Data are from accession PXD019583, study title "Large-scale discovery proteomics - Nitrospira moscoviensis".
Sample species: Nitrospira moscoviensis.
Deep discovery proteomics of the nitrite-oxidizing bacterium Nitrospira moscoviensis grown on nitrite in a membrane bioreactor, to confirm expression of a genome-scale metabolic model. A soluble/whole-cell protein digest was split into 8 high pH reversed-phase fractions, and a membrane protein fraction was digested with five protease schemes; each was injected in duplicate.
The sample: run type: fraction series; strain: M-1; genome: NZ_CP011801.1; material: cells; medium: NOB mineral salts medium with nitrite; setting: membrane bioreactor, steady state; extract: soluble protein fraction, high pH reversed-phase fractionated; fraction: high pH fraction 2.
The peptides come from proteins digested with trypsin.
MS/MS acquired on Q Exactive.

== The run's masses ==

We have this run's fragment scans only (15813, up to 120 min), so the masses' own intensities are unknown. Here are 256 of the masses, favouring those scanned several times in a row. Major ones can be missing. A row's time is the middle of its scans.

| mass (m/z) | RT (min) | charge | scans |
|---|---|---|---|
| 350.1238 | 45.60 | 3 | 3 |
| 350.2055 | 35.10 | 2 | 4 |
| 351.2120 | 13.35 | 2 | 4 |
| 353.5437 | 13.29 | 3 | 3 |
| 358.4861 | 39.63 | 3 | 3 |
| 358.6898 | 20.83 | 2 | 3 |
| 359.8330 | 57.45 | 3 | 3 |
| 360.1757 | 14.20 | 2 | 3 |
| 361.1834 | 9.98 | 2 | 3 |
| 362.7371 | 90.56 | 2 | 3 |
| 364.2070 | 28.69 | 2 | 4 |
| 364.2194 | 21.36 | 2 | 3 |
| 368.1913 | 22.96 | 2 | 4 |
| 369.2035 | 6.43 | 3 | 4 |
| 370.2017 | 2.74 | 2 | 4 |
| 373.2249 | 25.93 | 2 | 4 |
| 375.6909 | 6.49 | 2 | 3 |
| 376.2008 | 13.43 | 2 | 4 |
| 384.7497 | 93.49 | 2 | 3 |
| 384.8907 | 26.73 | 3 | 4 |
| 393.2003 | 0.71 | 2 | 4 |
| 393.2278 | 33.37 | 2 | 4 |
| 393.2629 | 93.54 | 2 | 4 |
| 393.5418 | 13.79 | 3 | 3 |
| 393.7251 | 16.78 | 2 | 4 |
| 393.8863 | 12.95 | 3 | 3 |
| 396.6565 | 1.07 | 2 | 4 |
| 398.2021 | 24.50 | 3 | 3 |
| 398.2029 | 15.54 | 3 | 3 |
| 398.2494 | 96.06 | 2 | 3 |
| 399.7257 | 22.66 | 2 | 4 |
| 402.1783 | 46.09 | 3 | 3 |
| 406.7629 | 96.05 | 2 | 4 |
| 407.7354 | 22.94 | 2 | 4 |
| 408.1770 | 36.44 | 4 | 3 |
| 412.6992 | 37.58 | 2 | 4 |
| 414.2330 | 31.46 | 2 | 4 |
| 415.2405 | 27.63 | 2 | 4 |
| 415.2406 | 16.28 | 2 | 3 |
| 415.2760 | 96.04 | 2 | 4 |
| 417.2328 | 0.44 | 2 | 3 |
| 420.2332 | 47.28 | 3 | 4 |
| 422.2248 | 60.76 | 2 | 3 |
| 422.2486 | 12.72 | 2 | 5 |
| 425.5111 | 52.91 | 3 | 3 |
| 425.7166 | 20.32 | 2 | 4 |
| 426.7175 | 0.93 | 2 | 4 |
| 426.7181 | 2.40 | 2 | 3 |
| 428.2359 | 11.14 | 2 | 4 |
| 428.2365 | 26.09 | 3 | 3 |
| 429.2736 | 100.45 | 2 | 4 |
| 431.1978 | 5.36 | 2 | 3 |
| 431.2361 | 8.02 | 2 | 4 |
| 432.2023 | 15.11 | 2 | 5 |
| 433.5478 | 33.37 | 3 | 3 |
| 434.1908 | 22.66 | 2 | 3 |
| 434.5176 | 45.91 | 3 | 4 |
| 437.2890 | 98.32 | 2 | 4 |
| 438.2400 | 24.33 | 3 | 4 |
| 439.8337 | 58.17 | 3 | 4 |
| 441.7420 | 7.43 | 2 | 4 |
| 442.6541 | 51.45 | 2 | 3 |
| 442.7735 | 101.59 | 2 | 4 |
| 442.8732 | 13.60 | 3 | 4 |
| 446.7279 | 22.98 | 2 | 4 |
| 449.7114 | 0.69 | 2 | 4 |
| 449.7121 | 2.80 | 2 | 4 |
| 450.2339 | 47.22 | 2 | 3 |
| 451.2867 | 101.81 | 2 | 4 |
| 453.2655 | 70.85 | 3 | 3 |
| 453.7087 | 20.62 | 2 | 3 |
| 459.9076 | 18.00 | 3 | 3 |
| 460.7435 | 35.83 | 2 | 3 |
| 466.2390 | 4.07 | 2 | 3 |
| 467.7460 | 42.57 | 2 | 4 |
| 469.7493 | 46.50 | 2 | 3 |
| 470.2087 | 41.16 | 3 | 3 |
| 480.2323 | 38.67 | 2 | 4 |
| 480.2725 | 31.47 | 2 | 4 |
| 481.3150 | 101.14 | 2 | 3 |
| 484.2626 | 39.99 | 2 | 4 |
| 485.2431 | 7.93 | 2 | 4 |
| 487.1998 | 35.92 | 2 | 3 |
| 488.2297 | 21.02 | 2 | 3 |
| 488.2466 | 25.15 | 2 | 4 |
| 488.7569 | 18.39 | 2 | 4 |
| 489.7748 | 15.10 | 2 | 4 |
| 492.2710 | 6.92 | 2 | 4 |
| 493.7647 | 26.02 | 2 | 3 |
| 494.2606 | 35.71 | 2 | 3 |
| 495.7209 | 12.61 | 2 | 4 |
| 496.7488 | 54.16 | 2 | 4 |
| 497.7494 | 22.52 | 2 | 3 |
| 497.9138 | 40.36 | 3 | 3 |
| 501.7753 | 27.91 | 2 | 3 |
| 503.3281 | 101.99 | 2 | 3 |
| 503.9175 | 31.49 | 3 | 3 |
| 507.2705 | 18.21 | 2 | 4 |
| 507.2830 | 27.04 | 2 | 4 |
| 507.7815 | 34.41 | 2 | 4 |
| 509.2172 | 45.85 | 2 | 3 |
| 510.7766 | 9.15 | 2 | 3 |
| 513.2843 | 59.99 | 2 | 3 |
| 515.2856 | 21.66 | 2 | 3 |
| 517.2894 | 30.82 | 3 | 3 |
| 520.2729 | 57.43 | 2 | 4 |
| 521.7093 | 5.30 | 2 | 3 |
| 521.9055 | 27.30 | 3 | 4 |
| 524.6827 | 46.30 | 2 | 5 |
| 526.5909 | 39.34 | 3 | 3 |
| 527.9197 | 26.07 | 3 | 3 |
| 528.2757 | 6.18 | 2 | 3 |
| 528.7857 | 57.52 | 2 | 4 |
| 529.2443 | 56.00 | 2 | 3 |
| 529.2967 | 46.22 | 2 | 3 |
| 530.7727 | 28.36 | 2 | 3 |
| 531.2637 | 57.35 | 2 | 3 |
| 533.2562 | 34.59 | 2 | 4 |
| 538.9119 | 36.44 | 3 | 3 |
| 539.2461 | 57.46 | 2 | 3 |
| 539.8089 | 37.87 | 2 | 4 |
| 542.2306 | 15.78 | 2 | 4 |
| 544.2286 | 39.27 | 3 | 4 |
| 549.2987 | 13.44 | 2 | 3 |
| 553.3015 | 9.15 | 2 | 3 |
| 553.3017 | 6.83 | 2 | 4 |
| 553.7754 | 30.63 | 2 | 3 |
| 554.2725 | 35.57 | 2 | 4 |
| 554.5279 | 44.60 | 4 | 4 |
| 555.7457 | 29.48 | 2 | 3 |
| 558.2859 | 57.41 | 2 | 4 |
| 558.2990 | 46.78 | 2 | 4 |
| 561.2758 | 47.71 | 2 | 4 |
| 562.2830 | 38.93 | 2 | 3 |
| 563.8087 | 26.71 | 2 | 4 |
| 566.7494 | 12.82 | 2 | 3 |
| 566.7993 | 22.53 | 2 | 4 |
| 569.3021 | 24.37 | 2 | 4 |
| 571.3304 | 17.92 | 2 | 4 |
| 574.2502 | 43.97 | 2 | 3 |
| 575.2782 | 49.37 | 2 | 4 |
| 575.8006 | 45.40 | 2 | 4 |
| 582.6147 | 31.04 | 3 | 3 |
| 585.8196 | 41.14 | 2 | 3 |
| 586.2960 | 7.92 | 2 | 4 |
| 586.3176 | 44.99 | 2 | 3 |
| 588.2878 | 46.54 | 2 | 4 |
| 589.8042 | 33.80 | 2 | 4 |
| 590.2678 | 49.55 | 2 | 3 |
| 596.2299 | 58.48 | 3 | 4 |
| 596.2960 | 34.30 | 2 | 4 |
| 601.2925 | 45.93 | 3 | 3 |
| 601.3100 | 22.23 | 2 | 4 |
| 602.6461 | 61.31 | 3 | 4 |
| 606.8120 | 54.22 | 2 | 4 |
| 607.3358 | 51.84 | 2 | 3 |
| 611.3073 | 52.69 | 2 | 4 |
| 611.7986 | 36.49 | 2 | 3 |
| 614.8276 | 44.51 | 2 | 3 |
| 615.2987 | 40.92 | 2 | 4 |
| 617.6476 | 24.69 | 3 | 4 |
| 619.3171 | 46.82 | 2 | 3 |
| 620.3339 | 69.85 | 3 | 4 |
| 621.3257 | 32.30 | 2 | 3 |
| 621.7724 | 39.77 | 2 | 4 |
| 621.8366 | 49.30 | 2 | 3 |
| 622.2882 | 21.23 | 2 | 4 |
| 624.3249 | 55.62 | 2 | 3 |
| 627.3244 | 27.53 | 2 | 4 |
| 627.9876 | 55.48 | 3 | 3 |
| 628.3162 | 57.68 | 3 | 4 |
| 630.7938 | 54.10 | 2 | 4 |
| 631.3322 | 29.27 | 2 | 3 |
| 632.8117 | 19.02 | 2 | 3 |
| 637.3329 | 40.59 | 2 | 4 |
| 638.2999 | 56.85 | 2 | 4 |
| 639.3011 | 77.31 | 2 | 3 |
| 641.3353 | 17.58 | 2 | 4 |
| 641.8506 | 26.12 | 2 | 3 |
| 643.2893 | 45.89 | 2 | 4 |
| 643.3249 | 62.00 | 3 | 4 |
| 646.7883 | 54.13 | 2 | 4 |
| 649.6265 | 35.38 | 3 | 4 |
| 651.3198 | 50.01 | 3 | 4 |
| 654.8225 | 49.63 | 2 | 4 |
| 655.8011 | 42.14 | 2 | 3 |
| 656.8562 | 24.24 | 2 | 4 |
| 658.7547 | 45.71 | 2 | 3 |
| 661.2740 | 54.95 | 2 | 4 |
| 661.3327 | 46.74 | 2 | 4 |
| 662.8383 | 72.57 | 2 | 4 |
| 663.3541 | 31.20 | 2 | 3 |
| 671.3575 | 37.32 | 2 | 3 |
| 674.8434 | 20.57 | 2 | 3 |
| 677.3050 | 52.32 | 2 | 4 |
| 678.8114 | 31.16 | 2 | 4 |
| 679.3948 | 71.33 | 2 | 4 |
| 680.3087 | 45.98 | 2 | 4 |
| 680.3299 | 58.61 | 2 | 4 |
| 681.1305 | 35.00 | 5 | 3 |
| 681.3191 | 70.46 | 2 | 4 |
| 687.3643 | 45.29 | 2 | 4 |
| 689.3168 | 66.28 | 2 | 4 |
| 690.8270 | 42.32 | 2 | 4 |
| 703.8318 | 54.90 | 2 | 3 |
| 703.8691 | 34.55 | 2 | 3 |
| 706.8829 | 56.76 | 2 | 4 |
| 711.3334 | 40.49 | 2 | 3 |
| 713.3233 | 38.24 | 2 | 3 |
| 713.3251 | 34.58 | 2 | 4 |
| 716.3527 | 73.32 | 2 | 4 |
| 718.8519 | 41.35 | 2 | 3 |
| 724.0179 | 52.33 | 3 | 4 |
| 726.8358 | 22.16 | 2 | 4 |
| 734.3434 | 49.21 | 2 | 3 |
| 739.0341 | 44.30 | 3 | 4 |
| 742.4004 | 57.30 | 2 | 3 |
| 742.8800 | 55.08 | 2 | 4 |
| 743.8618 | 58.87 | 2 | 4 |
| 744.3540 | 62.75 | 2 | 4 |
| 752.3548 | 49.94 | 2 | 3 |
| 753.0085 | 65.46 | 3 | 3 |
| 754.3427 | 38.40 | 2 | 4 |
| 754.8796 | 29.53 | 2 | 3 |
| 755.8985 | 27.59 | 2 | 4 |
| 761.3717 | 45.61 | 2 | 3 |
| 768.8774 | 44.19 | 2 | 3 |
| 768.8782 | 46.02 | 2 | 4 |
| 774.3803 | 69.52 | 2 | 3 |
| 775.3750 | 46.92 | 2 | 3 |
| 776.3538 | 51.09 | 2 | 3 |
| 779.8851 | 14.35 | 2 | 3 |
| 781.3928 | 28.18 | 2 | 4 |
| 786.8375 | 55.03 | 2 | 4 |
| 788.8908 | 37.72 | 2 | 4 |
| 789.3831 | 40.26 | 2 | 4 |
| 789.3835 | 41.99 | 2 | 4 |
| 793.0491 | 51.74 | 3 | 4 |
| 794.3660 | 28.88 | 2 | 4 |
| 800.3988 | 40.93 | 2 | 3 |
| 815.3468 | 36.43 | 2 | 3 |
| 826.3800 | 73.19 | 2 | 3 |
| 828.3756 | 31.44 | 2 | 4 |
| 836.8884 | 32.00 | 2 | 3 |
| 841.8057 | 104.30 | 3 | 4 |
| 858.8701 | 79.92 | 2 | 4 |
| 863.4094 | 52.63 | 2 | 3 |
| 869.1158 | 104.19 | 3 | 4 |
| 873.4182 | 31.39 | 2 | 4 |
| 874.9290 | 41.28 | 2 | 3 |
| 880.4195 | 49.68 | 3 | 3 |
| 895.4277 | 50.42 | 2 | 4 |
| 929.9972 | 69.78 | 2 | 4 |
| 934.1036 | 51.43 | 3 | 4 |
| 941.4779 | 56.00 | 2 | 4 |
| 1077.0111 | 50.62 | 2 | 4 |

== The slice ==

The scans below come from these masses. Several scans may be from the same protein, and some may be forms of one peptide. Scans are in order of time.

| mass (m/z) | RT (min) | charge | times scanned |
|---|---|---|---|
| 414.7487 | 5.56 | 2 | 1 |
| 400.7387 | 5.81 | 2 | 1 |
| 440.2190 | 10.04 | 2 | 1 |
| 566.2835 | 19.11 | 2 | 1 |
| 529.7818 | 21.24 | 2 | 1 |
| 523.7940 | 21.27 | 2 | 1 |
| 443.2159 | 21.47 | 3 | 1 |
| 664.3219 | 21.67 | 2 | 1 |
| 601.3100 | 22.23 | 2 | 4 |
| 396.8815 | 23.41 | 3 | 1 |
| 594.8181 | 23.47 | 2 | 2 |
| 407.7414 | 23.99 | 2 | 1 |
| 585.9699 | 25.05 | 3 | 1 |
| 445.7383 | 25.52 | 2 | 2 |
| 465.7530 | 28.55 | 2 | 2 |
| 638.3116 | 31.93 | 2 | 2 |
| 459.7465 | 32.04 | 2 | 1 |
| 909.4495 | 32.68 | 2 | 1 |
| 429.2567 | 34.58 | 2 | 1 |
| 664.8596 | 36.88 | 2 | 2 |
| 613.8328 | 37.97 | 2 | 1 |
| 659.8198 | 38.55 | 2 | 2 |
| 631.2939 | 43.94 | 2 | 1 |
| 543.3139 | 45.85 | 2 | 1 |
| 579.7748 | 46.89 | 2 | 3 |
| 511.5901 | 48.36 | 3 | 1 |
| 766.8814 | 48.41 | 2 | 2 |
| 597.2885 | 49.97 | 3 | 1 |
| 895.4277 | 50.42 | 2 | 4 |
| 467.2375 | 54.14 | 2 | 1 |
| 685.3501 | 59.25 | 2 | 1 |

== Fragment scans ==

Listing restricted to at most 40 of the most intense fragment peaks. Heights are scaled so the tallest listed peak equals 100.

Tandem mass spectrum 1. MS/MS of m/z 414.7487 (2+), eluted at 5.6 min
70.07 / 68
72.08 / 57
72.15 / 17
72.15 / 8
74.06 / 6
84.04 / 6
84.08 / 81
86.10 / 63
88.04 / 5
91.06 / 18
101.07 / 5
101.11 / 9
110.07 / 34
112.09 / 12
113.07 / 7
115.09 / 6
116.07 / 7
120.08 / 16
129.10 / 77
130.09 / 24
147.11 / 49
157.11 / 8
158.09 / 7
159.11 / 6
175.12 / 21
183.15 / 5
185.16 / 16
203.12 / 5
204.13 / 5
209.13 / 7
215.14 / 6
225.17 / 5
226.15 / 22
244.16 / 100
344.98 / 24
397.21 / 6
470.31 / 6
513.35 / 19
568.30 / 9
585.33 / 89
Ions assigned:
  70.07 immonium P
  72.08 immonium V
  74.06 immonium T
  84.08 immonium K-17
  86.10 immonium L/I
  88.04 immonium D
  101.11 immonium K
  112.09 immonium R-17
  129.10 y1-18
  130.09 y1-17
  147.11 y1
  215.14 LT internal
  226.15 y2-18
  244.16 y2
  470.31 b4
  568.30 b5-17
  585.33 b5
ID: RLTVDPK
Chance of being right: 95%
Protein: Co-chaperone protein HscB (Hsc20) (hscB, A0A0K2GIA3)

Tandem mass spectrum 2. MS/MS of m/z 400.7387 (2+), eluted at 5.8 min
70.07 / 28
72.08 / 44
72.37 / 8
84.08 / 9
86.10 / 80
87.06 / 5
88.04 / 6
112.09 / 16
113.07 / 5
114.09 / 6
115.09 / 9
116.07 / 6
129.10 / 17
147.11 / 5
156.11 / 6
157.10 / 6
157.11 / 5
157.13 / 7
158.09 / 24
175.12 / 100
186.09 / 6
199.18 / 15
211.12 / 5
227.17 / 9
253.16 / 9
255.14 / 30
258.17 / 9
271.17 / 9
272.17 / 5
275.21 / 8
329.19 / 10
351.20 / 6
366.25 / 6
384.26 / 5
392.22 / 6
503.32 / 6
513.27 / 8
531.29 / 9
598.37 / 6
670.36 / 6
Ions assigned:
  72.08 immonium V
  86.10 immonium L/I
  88.04 immonium D
  112.09 immonium R-17
  157.11 y1-18
  158.09 y1-17
  175.12 y1
  253.16 b2-17
  255.14 b5-18^2
  392.22 parent-17^2
  513.27 y5-18
  531.29 y5
  670.36 y6-17
ID: LRDAAVR
Chance of being right: 15%
Could also be: RDLAGLR, probability 10%; none of these, probability 75%

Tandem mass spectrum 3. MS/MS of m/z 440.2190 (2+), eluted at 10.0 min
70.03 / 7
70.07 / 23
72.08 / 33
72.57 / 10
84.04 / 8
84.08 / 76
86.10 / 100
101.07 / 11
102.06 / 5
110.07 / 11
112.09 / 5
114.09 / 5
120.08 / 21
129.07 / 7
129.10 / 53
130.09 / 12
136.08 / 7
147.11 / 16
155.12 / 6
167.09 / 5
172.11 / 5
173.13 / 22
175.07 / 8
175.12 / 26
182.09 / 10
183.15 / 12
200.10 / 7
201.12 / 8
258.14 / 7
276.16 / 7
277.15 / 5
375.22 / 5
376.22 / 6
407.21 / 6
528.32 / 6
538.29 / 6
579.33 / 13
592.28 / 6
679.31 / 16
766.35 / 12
Ions assigned:
  84.04 immonium Q-17
  86.10 immonium L/I
  101.07 immonium Q
  112.09 immonium R-17
  173.13 a2
  175.12 y1
  201.12 b2
  407.21 y3
  592.28 y5
  679.31 y6
  766.35 y7
ID: LSSGQMTR
Chance of being right: 99%
Protein: ABC-type transport system, ATP-binding component (NITMOv2_3673, A0A0K2GGH9)

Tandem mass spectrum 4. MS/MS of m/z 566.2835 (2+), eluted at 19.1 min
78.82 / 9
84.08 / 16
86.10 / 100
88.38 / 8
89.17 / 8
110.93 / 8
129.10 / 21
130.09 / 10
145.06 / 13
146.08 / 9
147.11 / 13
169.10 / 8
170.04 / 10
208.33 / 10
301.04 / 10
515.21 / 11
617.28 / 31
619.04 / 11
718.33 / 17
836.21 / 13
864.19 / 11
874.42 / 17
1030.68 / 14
Ions assigned:
  84.08 immonium K-17
  86.10 immonium L/I
  129.10 y1-18
  130.09 y1-17
  145.06 b2
  147.11 y1
  617.28 y6
  718.33 y7
  874.42 y9
ID: SGLGVTPSNDGK
Chance of being right: 90%
Protein: Ribosome-recycling factor (frr, A0A0K2GB51)

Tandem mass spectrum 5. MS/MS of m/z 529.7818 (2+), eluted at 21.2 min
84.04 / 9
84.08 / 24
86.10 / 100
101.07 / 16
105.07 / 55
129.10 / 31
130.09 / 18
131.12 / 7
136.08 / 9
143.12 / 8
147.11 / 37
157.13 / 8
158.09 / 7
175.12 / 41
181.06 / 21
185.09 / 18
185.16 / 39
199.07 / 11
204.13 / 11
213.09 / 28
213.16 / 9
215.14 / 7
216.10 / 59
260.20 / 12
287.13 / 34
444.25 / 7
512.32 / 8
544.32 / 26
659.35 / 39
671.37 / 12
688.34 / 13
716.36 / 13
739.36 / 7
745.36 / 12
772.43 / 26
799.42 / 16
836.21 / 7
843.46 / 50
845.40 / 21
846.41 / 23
Ions assigned:
  84.04 immonium Q-17
  86.10 immonium L/I
  101.07 immonium Q
  158.09 y1-17
  175.12 y1
  199.07 b2-17
  216.10 b2
  287.13 b3
  544.32 y5
  659.35 y6
  772.43 y7
  843.46 y8
ID: SQALDAQVAR
Chance of being right: 99%
Protein: Putative thiol oxidoreductase, DsbA family, FrnE subfamily (NITMOv2_1945, A0A0K2GBW5)

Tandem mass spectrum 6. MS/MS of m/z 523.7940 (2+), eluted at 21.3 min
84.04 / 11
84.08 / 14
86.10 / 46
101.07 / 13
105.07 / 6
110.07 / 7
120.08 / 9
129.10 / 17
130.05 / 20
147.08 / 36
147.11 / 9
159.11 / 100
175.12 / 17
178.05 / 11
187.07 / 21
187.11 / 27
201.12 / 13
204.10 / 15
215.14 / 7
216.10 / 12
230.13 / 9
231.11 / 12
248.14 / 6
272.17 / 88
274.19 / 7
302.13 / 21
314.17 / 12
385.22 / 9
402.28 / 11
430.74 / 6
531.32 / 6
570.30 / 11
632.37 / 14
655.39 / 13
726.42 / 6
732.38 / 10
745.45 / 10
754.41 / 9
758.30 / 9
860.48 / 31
Ions assigned:
  84.04 immonium E-18
  84.08 immonium K-17
  86.10 immonium L/I
  129.10 y1-18
  147.11 y1
  159.11 a2
  187.11 b2
  302.13 b3
  385.22 EVR internal
  402.28 y3
  430.74 y7^2
  531.32 y4
  632.37 y5
  745.45 y6
  860.48 y7
ID: SVDLTEVRK
Chance of being right: 99%
Protein: ADP/GDP-polyphosphate phosphotransferase (NITMOv2_3951, A0A0K2GHC4)

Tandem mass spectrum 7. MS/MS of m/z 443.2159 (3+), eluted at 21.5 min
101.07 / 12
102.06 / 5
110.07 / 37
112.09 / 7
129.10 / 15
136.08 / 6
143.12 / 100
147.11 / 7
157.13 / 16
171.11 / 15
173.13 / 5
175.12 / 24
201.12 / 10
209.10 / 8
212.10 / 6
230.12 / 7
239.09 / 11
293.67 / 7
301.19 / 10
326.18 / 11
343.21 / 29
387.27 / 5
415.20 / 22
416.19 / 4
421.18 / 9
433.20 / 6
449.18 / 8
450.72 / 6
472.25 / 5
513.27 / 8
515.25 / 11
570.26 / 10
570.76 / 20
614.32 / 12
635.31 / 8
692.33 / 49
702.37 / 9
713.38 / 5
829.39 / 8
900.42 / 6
Ions assigned:
  101.07 immonium Q
  102.06 immonium E
  110.07 immonium H
  112.09 immonium R-17
  136.08 immonium Y
  143.12 a2
  171.11 b2
  175.12 y1
  209.10 AH internal
  326.18 y3-17
  343.21 y3
  415.20 y7^2
  450.72 y8^2
  472.25 y4
  570.26 y10-18^2
  570.76 y10-17^2
  635.31 y5
  692.33 y6
  829.39 y7
  900.42 y8
ID: GLQEAHGYEPAR
Chance of being right: 99%
Protein: Uncharacterized protein (NITMOv2_0744, A0A0K2G8B8)

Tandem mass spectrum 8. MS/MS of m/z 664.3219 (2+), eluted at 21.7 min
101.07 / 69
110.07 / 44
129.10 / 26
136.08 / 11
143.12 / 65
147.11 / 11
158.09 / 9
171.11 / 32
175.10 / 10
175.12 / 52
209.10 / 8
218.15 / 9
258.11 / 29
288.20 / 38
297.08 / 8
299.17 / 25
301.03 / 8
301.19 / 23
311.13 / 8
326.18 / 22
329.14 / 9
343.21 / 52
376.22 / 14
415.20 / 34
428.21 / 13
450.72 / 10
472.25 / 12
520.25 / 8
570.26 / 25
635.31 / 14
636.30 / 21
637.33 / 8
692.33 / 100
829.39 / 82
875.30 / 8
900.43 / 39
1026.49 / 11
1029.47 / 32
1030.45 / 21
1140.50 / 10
Same neutral mass as scan 7, at another charge and at about the same time. Shared peaks include scan 7's y3, y4, y5, y6, y7, y7^2, y8 and y8^2.
Ions assigned:
  101.07 immonium Q
  110.07 immonium H
  136.08 immonium Y
  143.12 a2
  158.09 y1-17
  171.11 b2
  175.12 y1
  209.10 AH internal
  258.11 QE internal
  299.17 b3
  326.18 y3-17
  329.14 QEA internal
  343.21 y3
  415.20 y7^2
  428.21 b4
  450.72 y8^2
  472.25 y4
  570.26 y10-18^2
  635.31 y5
  636.30 b6
  692.33 y6
  829.39 y7
  900.43 y8
  1029.47 y9
  1140.50 y10-17
ID: GLQEAHGYEPAR
Chance of being right: 99%
Protein: Uncharacterized protein (NITMOv2_0744, A0A0K2G8B8)

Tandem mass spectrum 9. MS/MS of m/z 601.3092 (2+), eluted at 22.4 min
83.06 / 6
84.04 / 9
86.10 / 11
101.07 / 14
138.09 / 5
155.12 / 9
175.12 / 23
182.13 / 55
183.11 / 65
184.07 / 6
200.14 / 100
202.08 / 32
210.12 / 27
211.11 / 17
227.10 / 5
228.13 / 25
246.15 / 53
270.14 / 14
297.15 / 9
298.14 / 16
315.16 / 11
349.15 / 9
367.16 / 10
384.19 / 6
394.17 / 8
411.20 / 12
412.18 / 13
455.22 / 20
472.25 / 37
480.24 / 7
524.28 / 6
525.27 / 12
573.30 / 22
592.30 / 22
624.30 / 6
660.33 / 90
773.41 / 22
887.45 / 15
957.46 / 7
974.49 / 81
Ions assigned:
  84.04 immonium E-18
  86.10 immonium L/I
  101.07 a1
  175.12 y1
  184.07 SN-18 internal
  200.14 a2
  202.08 SN internal
  210.12 b2-18
  211.11 b2-17
  227.10 PE internal
  228.13 b2
  246.15 y2
  297.15 b3-18
  298.14 b3-17
  315.16 b3
  411.20 b4-18
  412.18 b4-17
  455.22 y4-17
  472.25 y4
  524.28 b5-18
  525.27 b5-17
  573.30 y5
  592.30 parent-18^2
  660.33 y6
  773.41 y7
  887.45 y8
  957.46 y9-17
  974.49 y9
ID: QVSNISTPEAR
Chance of being right: 99%
Protein: Ribosome-recycling factor (frr, A0A0K2GB51)

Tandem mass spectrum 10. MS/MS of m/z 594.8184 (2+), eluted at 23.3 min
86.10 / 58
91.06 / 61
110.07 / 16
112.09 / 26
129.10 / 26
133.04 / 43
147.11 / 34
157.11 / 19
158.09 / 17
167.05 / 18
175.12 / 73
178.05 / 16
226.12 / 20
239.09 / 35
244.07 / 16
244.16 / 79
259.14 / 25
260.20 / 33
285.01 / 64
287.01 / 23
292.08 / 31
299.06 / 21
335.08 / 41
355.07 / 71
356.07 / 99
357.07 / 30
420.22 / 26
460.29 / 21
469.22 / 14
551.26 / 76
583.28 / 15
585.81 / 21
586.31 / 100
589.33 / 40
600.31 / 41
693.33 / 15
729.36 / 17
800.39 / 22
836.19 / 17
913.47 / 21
Ions assigned:
  86.10 immonium L/I
  112.09 immonium R-17
  157.11 y1-18
  158.09 y1-17
  175.12 y1
  259.14 y2-17
  460.29 y4
  583.28 b5-17
  585.81 parent-18^2
  586.31 parent-17^2
  589.33 y5
  600.31 b5
  729.36 b6
  800.39 b7
  913.47 b8
ID: RQSIDEALTR
Chance of being right: 99%
Protein: DnaK suppressor protein (Modular protein) (dksA, A0A0K2G9N8)

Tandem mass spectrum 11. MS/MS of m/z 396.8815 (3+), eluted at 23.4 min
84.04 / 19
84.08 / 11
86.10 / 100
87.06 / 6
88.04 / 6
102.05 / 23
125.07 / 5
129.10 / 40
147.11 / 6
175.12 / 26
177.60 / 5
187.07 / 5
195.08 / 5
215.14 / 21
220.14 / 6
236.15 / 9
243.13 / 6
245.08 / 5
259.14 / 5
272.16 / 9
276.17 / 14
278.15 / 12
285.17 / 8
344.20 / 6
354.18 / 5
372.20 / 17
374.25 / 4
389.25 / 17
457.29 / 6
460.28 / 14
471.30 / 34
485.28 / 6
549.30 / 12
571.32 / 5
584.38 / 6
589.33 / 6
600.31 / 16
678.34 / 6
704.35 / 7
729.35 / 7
Same neutral mass as scan 10, at another charge and at about the same time. Shared peaks include scan 10's b5, b6, y1, y4 and y5.
Ions assigned:
  84.04 immonium E-18
  86.10 immonium L/I
  88.04 immonium D
  102.05 immonium E
  175.12 y1
  177.60 b3-18^2
  215.14 LT internal
  245.08 DE internal
  259.14 y2-17
  276.17 y2
  285.17 b2
  344.20 a3
  354.18 b3-18
  372.20 b3
  389.25 y3
  457.29 a4
  460.28 y4
  485.28 b4
  571.32 y5-18
  589.33 y5
  600.31 b5
  704.35 y6
  729.35 b6
ID: RQSIDEALTR
Chance of being right: 99%
Protein: DnaK suppressor protein (Modular protein) (dksA, A0A0K2G9N8)

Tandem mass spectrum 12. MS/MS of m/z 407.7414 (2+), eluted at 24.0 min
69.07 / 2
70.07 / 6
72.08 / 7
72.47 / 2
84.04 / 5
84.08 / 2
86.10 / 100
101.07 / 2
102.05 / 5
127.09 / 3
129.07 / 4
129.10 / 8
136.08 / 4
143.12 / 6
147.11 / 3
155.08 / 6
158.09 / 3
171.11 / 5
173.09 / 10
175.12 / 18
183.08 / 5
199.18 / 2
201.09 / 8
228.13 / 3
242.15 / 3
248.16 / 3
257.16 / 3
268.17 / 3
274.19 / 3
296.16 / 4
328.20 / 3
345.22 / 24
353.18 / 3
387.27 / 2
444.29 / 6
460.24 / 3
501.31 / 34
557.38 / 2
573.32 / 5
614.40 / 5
Ions assigned:
  72.08 immonium V
  84.04 immonium E-18
  86.10 immonium L/I
  102.05 a1
  143.12 IG-28 internal
  158.09 y1-17
  171.11 IG internal
  173.09 a2
  175.12 y1
  183.08 b2-18
  201.09 b2
  228.13 GVA internal
  242.15 AIG internal
  257.16 y2-17
  274.19 y2
  296.16 b3-18
  328.20 y3-17
  353.18 b4-18
  444.29 y4
  501.31 y5
ID: EAIGVAVR
Chance of being right: 99%
Protein: UDP-N-acetylmuramoyl-L-alanyl-D-glutamate--2,6-diaminopimelate ligase (murE, A0A0K2G7X0)

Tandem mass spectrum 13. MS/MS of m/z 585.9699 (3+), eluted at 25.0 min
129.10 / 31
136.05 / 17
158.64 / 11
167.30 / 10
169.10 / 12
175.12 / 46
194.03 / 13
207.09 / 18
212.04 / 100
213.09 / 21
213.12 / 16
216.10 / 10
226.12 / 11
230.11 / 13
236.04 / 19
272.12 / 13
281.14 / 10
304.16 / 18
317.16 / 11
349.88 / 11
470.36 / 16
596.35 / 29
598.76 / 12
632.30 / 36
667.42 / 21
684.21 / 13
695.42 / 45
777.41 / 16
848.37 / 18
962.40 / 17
Ions assigned:
  175.12 y1
  213.09 b2-17
  230.11 b2
  281.14 y4^2
  304.16 y2
  596.35 b5
  632.30 y5
  695.42 b6
  848.37 y7
  962.40 y8
ID: TQRPLVVNDTAQEER
Chance of being right: 99%
Protein: HyfR-type DNA-binding transcriptional activator (Modular protein) (NITMOv2_0435, A0A0K2G7B6)

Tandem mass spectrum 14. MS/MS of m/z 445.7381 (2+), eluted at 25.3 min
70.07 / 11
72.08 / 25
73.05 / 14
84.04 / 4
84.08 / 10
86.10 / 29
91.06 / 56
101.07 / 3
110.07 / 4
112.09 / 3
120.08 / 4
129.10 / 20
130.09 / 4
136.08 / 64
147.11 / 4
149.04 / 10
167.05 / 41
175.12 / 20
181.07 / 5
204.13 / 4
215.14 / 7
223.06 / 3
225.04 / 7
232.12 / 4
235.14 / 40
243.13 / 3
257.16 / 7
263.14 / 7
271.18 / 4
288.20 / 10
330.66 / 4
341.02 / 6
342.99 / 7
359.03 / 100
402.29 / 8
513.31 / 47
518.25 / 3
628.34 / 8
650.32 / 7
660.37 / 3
Ions assigned:
  70.07 immonium P
  72.08 immonium V
  112.09 immonium R-17
  136.08 immonium Y
  175.12 y1
  235.14 a2
  257.16 y5^2
  263.14 b2
  513.31 y5
  628.34 y6
ID: YVDPAAVR
Chance of being right: 90%
Protein: N-(5'-phosphoribosyl)anthranilate isomerase (trpF, A0A0K2GCN3)

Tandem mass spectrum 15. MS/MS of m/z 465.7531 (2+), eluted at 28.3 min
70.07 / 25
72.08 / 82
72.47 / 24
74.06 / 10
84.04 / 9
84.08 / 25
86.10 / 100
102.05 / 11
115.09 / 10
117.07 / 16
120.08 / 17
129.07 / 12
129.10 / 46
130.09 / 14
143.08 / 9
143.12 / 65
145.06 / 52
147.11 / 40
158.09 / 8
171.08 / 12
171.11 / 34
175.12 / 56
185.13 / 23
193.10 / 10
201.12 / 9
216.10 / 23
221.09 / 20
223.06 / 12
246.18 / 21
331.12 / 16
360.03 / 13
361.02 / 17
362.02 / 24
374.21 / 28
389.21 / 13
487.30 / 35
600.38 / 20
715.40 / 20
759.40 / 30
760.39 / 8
Ions assigned:
  84.04 immonium Q-17
  86.10 immonium L/I
  117.07 a2
  145.06 b2
  158.09 y1-17
  175.12 y1
  216.10 b3
  331.12 b4
  374.21 y3
  487.30 y4
  600.38 y5
  715.40 y6
ID: SGADLLAQR
Chance of being right: 99%
Protein: UDP-N-acetylmuramoyl-L-alanyl-D-glutamate--2,6-diaminopimelate ligase (murE, A0A0K2G7X0)

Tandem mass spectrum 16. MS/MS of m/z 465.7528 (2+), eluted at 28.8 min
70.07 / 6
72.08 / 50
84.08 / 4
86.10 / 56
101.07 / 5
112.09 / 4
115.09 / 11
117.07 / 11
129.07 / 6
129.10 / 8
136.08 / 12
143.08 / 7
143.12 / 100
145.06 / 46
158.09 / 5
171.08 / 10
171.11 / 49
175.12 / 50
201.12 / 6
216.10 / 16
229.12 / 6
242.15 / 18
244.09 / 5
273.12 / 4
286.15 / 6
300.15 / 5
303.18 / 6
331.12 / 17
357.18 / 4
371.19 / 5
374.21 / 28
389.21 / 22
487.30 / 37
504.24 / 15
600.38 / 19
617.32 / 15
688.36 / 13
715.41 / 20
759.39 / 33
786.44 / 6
The same precursor as scan 15 and at about the same time. Shared peaks include scan 15's b2, b3, b4, y1, y3, y4, y5 and y6.
Ions assigned:
  86.10 immonium L/I
  101.07 immonium Q
  112.09 immonium R-17
  117.07 a2
  129.07 GA internal
  145.06 b2
  158.09 y1-17
  175.12 y1
  201.12 DL-28 internal
  216.10 b3
  229.12 DL internal
  244.09 GAD internal
  286.15 y2-17
  300.15 ADL internal
  303.18 y2
  331.12 b4
  357.18 y3-17
  374.21 y3
  487.30 y4
  600.38 y5
  715.41 y6
  786.44 y7
ID: SGADLLAQR
Chance of being right: 99%
Protein: UDP-N-acetylmuramoyl-L-alanyl-D-glutamate--2,6-diaminopimelate ligase (murE, A0A0K2G7X0)

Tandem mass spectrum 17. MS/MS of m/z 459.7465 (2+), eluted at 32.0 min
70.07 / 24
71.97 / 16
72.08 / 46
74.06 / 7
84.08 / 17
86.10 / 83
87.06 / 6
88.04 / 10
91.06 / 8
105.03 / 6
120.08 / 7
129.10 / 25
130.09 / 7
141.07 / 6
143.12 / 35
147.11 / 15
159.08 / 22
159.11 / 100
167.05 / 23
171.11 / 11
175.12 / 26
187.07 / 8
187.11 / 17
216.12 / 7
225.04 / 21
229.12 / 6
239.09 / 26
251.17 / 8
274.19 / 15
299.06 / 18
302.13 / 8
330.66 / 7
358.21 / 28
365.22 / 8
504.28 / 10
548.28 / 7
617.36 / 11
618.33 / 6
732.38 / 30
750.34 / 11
Against scan 6, the neutral mass is about 128.09 Da lighter. Shared peaks include scan 6's b2 and b3. Shifted by that mass: that scan's y3 to 274.19 (y2 here), y5 to 504.28 (y4 here), y6 to 617.36 (y5 here), y7 to 732.38 (y6 here).
Ions assigned:
  72.08 immonium V
  74.06 immonium T
  86.10 immonium L/I
  88.04 immonium D
  159.11 a2
  175.12 y1
  187.11 b2
  229.12 DL internal
  274.19 y2
  302.13 b3
  504.28 y4
  617.36 y5
  732.38 y6
ID: SVDLTEVR
Chance of being right: 99%
Protein: ADP/GDP-polyphosphate phosphotransferase (NITMOv2_3951, A0A0K2GHC4)

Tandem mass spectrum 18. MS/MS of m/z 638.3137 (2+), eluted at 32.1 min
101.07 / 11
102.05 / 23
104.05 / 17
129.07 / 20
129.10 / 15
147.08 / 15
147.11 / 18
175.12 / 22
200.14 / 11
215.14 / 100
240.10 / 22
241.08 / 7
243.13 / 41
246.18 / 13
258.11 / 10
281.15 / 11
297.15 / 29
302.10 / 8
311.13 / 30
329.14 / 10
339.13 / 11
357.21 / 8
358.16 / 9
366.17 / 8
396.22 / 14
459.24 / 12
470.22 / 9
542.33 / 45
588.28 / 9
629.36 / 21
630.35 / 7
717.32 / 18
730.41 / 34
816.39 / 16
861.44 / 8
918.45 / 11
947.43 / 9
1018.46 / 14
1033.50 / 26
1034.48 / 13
Ions assigned:
  101.07 immonium Q
  102.05 immonium E
  104.05 immonium M
  129.10 y1-18
  147.11 y1
  215.14 a2
  243.13 b2
  246.18 y2
  297.15 PAQ internal
  357.21 y3-17
  358.16 b3
  396.22 PAQV internal
  542.33 y5
  629.36 y6
  730.41 y7
  861.44 y8
  918.45 y9
  1033.50 y10
ID: LEDGMTSPAQVK
Chance of being right: 99%
Protein: Pseudouridine synthase (rluB, A0A0K2G9Z3)
Likely interfering peptide: EQAMVEEFHR (2+, m/z 638.29): y1 175.12, b2 258.11, b3 329.14, y3 459.24, y5 717.32, y7 947.43

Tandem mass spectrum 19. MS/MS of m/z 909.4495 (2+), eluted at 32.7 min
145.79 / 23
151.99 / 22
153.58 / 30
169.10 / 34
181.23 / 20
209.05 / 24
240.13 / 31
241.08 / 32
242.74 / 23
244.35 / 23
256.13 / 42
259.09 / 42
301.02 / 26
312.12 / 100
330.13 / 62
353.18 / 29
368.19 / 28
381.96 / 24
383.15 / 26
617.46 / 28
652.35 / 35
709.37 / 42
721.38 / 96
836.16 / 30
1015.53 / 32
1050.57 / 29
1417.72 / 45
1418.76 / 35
Ions assigned:
  169.10 AP internal
  240.13 AAP internal
  241.08 b2-18
  256.13 GPT internal
  259.09 b2
  312.12 b3-18
  330.13 b3
  353.18 y4-18
  368.19 PAAQ internal
  383.15 b4-18
  709.37 y15^2
  721.38 y8
  1050.57 y11
  1417.72 y15
ID: EEAAPAAQNSKPGPVGPTP
Chance of being right: 90%
Protein: Uncharacterized protein (NITMOv2_0744, A0A0K2G8B8)

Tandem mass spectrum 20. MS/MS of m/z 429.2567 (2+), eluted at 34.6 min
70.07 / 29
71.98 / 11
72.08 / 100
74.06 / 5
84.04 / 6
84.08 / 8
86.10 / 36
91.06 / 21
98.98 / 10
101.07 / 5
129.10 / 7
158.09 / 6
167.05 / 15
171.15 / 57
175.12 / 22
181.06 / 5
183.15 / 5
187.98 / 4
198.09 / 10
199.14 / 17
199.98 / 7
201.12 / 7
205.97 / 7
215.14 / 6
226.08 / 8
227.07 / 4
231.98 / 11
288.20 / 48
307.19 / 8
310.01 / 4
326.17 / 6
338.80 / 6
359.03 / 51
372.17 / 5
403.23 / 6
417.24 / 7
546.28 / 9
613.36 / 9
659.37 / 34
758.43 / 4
Ions assigned:
  72.08 immonium V
  84.04 immonium E-18
  86.10 immonium L/I
  158.09 y1-17
  171.15 a2
  175.12 y1
  199.14 b2
  288.20 y2
  372.17 LEE internal
  417.24 y3
  546.28 y4
  659.37 y5
  758.43 y6
ID: VVLEEIR
Chance of being right: 99%
Protein: Putative zinc protease YmxG (ymxG, A0A0K2GIT6)

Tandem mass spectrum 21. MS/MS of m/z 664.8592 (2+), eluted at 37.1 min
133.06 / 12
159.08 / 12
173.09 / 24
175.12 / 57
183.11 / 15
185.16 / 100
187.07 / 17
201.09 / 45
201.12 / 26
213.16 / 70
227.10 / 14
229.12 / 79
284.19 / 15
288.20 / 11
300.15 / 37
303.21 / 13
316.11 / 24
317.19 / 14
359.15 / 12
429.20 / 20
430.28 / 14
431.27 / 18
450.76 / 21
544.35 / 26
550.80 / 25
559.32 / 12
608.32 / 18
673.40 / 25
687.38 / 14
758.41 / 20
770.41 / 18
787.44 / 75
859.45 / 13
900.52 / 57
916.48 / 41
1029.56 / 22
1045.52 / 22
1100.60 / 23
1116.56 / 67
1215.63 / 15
Ions assigned:
  159.08 GT internal
  173.09 TA internal
  175.12 y1
  185.16 a2
  187.07 EG internal
  201.09 AE internal
  213.16 b2
  284.19 b3
  317.19 y3
  359.15 AEGT internal
  430.28 y4
  559.32 y5
  608.32 y12^2
  687.38 y6
  758.41 y7
  859.45 y8
  916.48 y9
  1045.52 y10
  1116.56 y11
  1215.63 y12
ID: IVAEGTAQEIAAR
Chance of being right: 99%
Protein: ABC-type transport system, ATP-binding component (NITMOv2_3673, A0A0K2GGH9)
Likely interfering peptide: LDAELNELQKR (2+, m/z 664.86): b2 229.12, b3 300.15, y2 303.21, b4 429.20, y3 431.27, y4 544.35, y5 673.40, y6 787.44, y7 900.52, y8 1029.56, y9 1100.60

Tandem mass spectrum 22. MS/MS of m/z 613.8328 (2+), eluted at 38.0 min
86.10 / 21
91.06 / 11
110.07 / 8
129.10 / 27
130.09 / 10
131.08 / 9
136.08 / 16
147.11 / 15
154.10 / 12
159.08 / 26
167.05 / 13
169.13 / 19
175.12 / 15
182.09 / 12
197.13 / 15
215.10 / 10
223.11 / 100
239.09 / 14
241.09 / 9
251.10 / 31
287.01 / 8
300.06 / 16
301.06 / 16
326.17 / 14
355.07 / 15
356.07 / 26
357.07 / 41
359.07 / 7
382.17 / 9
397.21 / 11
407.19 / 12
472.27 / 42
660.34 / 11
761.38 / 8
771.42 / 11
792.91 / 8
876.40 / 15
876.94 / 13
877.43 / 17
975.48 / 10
Ions assigned:
  86.10 immonium L/I
  129.10 y1-18
  130.09 y1-17
  131.08 a2
  147.11 y1
  159.08 b2
  472.27 y4
  771.42 y7
ID: SATPVEAVPLDK
Chance of being right: 90%
Protein: Uncharacterized protein (NITMOv2_0744, A0A0K2G8B8)

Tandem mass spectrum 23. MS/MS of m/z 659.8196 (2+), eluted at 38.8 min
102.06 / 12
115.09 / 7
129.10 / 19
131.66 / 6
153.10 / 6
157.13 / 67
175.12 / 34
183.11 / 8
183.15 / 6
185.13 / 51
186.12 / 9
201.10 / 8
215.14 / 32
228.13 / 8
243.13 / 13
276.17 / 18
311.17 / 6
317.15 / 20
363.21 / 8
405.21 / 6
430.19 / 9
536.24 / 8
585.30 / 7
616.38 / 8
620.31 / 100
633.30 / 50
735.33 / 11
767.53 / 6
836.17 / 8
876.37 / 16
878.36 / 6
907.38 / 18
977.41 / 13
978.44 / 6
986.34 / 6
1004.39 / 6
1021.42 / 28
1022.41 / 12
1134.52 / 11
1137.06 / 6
Ions assigned:
  157.13 a2
  175.12 y1
  185.13 b2
  228.13 IN internal
  620.31 y5
  735.33 y6
  907.38 y8
  1004.39 y9-17
  1021.42 y9
  1134.52 y10
ID: AIINGDDPYGQR
Chance of being right: 99%
Protein: UDP-N-acetylmuramoyl-L-alanyl-D-glutamate--2,6-diaminopimelate ligase (murE, A0A0K2G7X0)

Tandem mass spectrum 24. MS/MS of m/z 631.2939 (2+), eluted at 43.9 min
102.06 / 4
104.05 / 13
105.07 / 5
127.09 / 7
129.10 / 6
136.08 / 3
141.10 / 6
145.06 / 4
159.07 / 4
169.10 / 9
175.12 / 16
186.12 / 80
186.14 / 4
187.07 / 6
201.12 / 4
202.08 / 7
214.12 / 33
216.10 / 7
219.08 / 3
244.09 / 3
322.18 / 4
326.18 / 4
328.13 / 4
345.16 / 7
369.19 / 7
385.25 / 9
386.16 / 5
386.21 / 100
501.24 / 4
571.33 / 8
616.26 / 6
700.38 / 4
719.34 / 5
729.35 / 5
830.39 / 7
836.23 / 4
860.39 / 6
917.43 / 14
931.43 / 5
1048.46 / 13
Ions assigned:
  104.05 immonium M
  175.12 y1
  186.12 a2
  214.12 b2
  219.08 MS internal
  328.13 b3-17
  345.16 b3
  369.19 y4-17
  386.21 y4
  501.24 y5
  616.26 y6
  729.35 y7
  830.39 y8
  917.43 y9
  1048.46 y10
ID: NVMSTLDDPGGR
Chance of being right: 99%
Protein: Pseudouridine synthase (rluB, A0A0K2G9Z3)

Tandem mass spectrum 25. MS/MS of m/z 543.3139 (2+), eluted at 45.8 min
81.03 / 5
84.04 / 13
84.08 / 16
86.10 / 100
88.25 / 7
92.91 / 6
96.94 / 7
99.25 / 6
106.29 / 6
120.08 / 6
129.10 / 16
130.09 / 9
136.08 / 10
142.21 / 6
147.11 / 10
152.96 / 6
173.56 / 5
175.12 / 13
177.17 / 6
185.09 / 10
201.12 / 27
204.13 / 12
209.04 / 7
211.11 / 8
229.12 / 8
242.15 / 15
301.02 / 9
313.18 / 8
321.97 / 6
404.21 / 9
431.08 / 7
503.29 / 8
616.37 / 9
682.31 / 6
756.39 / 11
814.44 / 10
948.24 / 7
Ions assigned:
  84.04 immonium E-18
  84.08 immonium K-17
  86.10 immonium L/I
  129.10 y1-18
  130.09 y1-17
  147.11 y1
  201.12 a2
  204.13 y2
  211.11 b2-18
  229.12 b2
  242.15 LQ internal
  404.21 y4
  503.29 y5
  616.37 y6
ID: EVLQLVAEGK
Chance of being right: 85%
Could also be: none of these, probability 15%
Protein: Response regulator, LuxR family (NITMOv2_2538, A0A0K2GDC7)

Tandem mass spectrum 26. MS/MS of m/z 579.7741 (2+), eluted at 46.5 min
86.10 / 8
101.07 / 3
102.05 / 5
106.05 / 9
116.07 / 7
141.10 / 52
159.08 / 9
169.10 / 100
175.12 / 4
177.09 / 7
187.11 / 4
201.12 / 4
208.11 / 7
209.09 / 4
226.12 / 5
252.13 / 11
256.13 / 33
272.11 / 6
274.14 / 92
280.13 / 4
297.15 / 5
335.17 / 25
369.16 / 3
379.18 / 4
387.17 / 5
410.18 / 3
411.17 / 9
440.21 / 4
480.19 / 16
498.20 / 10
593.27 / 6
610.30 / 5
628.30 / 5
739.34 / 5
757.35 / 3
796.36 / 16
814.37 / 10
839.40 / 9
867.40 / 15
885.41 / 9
Ions assigned:
  86.10 immonium L/I
  101.07 a1
  102.05 immonium E
  106.05 y1
  141.10 PA-28 internal
  159.08 y2-18
  169.10 PA internal
  177.09 y2
  201.12 SL internal
  208.11 b2-18
  209.09 b2-17
  226.12 b2
  256.13 y3-18
  274.14 y3
  280.13 b3-17
  297.15 b3
  410.18 b4-18
  411.17 b4-17
  498.20 b5-17
  610.30 b6-18
  628.30 b6
  739.34 b7-18
  757.35 b7
  796.36 b8-18
  814.37 b8
  867.40 b9-18
  885.41 b9
ID: QPAMSLEGAPAS
Chance of being right: 99%
Protein: Small ribosomal subunit protein uS2 (rpsB, A0A0K2GB56)

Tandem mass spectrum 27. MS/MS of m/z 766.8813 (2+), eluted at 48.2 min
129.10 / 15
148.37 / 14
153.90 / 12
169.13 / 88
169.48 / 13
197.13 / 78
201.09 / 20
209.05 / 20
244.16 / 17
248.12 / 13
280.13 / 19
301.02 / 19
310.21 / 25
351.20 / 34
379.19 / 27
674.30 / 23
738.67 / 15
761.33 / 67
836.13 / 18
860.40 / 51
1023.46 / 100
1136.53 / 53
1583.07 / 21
Ions assigned:
  169.13 PV-28 internal
  197.13 PV internal
  201.09 b2
  280.13 b3-18
  379.19 b4-18
  674.30 y6
  761.33 y7
  860.40 y8
  1023.46 y9
ID: EAPVLYVSGEESPR
Chance of being right: 90%
Protein: DNA repair protein RadA (radA, A0A0K2GBC9)

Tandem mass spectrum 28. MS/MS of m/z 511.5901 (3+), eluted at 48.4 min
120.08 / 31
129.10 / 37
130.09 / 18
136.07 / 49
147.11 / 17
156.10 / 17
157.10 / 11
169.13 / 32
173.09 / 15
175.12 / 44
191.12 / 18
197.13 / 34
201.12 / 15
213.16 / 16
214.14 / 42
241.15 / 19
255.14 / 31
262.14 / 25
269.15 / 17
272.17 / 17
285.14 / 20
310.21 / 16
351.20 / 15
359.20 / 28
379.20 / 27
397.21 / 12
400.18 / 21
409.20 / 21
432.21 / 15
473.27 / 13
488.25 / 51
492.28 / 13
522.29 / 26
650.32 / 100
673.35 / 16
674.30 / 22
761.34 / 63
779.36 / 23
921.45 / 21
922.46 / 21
Ions assigned:
  136.07 immonium Y
  173.09 a2
  175.12 y1
  255.14 y2-17
  272.17 y2
  310.21 PVL internal
  359.20 y3
  379.20 b4-18
  397.21 b4
  473.27 PVLY internal
  488.25 y4
  492.28 b5-18
  673.35 b6
  674.30 y6
  761.34 y7
ID: EAPVLYVSGEESPR
Chance of being right: 99%
Protein: DNA repair protein RadA (radA, A0A0K2GBC9)

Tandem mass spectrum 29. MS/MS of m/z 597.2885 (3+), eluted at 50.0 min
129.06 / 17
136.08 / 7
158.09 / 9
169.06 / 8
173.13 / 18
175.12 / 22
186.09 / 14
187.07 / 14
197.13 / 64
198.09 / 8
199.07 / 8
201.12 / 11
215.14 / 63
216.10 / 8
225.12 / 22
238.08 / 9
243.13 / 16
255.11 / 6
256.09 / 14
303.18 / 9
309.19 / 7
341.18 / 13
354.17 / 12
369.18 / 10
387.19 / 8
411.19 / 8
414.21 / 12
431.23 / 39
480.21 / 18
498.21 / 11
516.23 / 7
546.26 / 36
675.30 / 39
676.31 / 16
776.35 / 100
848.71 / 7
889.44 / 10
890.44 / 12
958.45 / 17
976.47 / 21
Ions assigned:
  158.09 y1-17
  169.06 EG-18 internal
  173.13 SL-28 internal
  175.12 y1
  186.09 GQ internal
  187.07 EG internal
  198.09 QS-18 internal
  201.12 SL internal
  215.14 a2
  216.10 QS internal
  225.12 b2-18
  243.13 b2
  303.18 y2
  354.17 b3-18
  411.19 b4-18
  414.21 y3-17
  431.23 y3
  498.21 b5-18
  516.23 b5
  546.26 y4
  675.30 y5
  776.35 y6
  889.44 y7
  958.45 y8-18
  976.47 y8
ID: EIEGSLGQSLTEDQQR
Chance of being right: 99%
Protein: DnaK suppressor protein (Modular protein) (dksA, A0A0K2G9N8)

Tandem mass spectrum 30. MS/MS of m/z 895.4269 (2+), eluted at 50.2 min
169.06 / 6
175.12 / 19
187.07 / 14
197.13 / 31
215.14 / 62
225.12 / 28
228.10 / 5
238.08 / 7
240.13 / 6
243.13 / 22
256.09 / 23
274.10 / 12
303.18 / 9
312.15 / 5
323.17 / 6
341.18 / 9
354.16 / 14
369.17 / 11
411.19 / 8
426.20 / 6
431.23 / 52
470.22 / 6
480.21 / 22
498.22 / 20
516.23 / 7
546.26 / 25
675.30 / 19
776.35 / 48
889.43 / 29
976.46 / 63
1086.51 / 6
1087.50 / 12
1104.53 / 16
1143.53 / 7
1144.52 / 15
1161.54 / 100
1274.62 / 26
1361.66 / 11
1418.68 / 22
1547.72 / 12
The same neutral mass as scan 29, at another charge and at about the same time. The peaks in common include scan 29's y1, y2, y3, y4, y5, y6, y7 and y8.
Ions assigned:
  169.06 EG-18 internal
  175.12 y1
  187.07 EG internal
  215.14 a2
  225.12 b2-18
  243.13 b2
  256.09 EGS-18 internal
  274.10 EGS internal
  303.18 y2
  354.16 b3-18
  411.19 b4-18
  431.23 y3
  498.22 b5-18
  516.23 b5
  546.26 y4
  675.30 y5
  776.35 y6
  889.43 y7
  976.46 y8
  1086.51 y9-18
  1087.50 y9-17
  1104.53 y9
  1143.53 y10-18
  1144.52 y10-17
  1161.54 y10
  1274.62 y11
  1361.66 y12
  1418.68 y13
  1547.72 y14
ID: EIEGSLGQSLTEDQQR
Chance of being right: 99%
Protein: DnaK suppressor protein (Modular protein) (dksA, A0A0K2G9N8)

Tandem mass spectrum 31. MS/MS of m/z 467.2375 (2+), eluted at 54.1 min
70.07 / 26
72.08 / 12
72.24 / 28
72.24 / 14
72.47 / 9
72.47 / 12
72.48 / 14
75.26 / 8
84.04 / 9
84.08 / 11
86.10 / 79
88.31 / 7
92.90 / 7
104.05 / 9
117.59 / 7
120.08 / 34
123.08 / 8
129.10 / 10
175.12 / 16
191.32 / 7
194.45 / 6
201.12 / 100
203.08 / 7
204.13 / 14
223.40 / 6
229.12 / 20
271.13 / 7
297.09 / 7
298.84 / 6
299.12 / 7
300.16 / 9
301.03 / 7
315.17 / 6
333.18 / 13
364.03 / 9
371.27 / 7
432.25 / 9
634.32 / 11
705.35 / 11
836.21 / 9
Ions assigned:
  72.08 immonium V
  84.04 immonium E-18
  84.08 immonium K-17
  86.10 immonium L/I
  104.05 immonium M
  129.10 y1-18
  201.12 a2
  203.08 AM internal
  204.13 y2
  229.12 b2
  300.16 b3
  315.17 y3-18
  333.18 y3
  432.25 y4
  634.32 y6
  705.35 y7
ID: DLAAMVEGK
Chance of being right: 99%
Protein: HyfR-type DNA-binding transcriptional activator (Modular protein) (NITMOv2_0435, A0A0K2G7B6)

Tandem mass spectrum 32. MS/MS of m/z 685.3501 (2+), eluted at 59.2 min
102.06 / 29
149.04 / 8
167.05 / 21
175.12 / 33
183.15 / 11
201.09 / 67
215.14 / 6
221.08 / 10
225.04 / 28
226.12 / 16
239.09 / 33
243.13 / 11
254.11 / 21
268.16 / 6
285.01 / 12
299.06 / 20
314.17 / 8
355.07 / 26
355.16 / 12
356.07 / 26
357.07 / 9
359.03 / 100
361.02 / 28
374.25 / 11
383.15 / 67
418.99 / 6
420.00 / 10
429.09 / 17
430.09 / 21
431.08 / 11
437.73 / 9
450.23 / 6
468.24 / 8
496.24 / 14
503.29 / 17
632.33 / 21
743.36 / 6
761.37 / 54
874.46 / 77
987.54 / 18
Ions assigned:
  102.06 immonium E
  175.12 y1
  226.12 a3
  254.11 b3
  314.17 AEI internal
  355.16 a4
  374.25 y3
  383.15 b4
  437.73 y7^2
  468.24 a5
  496.24 b5
  503.29 y4
  632.33 y5
  743.36 y6-18
  761.37 y6
  874.46 y7
  987.54 y8
ID: [Gln->pyro-Glu]-QAAEILEEEAKR
Chance of being right: 99%
Protein: Small ribosomal subunit protein uS2 (rpsB, A0A0K2GB56)

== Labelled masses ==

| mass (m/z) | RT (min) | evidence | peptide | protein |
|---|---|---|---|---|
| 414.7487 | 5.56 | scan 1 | RLTVDPK | hscB |
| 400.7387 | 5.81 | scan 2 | LRDAAVR (only a guess) | - |
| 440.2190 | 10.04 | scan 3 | LSSGQMTR | ABC-type transport system, ATP-binding component (A0A0K2GGH9) |
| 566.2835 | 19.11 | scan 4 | SGLGVTPSNDGK | frr |
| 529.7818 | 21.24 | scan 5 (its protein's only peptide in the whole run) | SQALDAQVAR | Putative thiol oxidoreductase, DsbA family, FrnE subfamily (A0A0K2GBW5) (rests on one peptide) |
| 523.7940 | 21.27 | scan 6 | SVDLTEVRK | ADP/GDP-polyphosphate phosphotransferase (A0A0K2GHC4) |
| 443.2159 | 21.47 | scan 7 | GLQEAHGYEPAR | Uncharacterized protein (A0A0K2G8B8) |
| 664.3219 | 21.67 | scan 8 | GLQEAHGYEPAR | Uncharacterized protein (A0A0K2G8B8) |
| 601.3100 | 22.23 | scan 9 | QVSNISTPEAR | frr |
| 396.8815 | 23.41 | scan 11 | RQSIDEALTR | dksA |
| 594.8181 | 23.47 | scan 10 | RQSIDEALTR | dksA |
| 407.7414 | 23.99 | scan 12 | EAIGVAVR | murE |
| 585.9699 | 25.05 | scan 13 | TQRPLVVNDTAQEER | HyfR-type DNA-binding transcriptional activator (Modular protein) (A0A0K2G7B6) |
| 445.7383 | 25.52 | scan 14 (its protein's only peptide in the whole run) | YVDPAAVR | trpF (rests on one peptide) |
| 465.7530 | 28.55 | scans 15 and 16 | SGADLLAQR | murE |
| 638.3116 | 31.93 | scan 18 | LEDGMTSPAQVK | rluB |
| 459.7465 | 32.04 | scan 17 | SVDLTEVR | ADP/GDP-polyphosphate phosphotransferase (A0A0K2GHC4) |
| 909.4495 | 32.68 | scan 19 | EEAAPAAQNSKPGPVGPTP | Uncharacterized protein (A0A0K2G8B8) |
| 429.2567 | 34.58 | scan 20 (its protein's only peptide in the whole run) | VVLEEIR | ymxG (rests on one peptide) |
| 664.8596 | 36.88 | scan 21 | IVAEGTAQEIAAR | ABC-type transport system, ATP-binding component (A0A0K2GGH9) |
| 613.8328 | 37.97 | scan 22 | SATPVEAVPLDK | Uncharacterized protein (A0A0K2G8B8) |
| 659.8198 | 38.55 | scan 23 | AIINGDDPYGQR | murE |
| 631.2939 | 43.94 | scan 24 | NVMSTLDDPGGR | rluB |
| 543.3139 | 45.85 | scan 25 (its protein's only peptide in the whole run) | EVLQLVAEGK | Response regulator, LuxR family (A0A0K2GDC7) (rests on one peptide) |
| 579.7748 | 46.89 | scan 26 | QPAMSLEGAPAS | rpsB |
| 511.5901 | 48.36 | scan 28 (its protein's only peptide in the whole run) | EAPVLYVSGEESPR | radA (rests on one peptide) |
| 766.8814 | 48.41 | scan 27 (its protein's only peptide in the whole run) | EAPVLYVSGEESPR | radA (rests on one peptide) |
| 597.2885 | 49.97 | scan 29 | EIEGSLGQSLTEDQQR | dksA |
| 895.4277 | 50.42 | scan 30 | EIEGSLGQSLTEDQQR | dksA |
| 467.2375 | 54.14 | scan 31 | DLAAMVEGK | HyfR-type DNA-binding transcriptional activator (Modular protein) (A0A0K2G7B6) |
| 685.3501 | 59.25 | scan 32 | [Gln->pyro-Glu]-QAAEILEEEAKR | rpsB |

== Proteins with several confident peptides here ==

- Scans 3 and 21: 2 peptides of ABC-type transport system, ATP-binding component (NITMOv2_3673, A0A0K2GGH9). These scans cover residues 135-142 and 213-225 of its 243 residues.
- Scans 4 and 9: 2 peptides of Ribosome-recycling factor (frr, A0A0K2GB51). These scans cover residues 55-65 and 87-98 of its 187 residues.
- Scans 6 and 17: 2 peptides of ADP/GDP-polyphosphate phosphotransferase (NITMOv2_3951, A0A0K2GHC4). These scans cover residues 80-88 of its 337 residues.
- Scans 7, 8, 19 and 22: 3 peptides of Uncharacterized protein (NITMOv2_0744, A0A0K2G8B8). These scans cover residues 344-355, 557-568 and 648-666 of its 666 residues.
- Scans 10, 11, 29 and 30: 2 peptides of DnaK suppressor protein (Modular protein) (dksA, A0A0K2G9N8). These scans cover residues 77-92 and 124-133 of its 183 residues.
- Scans 12, 15, 16 and 23: 3 peptides of UDP-N-acetylmuramoyl-L-alanyl-D-glutamate--2,6-diaminopimelate ligase (murE, A0A0K2G7X0). These scans cover residues 239-250, 266-274 and 448-455 of its 500 residues.
- Scans 13 and 31: 2 peptides of HyfR-type DNA-binding transcriptional activator (Modular protein) (NITMOv2_0435, A0A0K2G7B6). These scans cover residues 273-287 and 706-714 of its 869 residues.
- Scans 18 and 24: 2 peptides of Pseudouridine synthase (rluB, A0A0K2G9Z3). These scans cover residues 73-84 and 157-168 of its 281 residues.
- Scans 26 and 32: 2 peptides of Small ribosomal subunit protein uS2 (rpsB, A0A0K2GB56). These scans cover residues 75-86 and 246-257 of its 257 residues.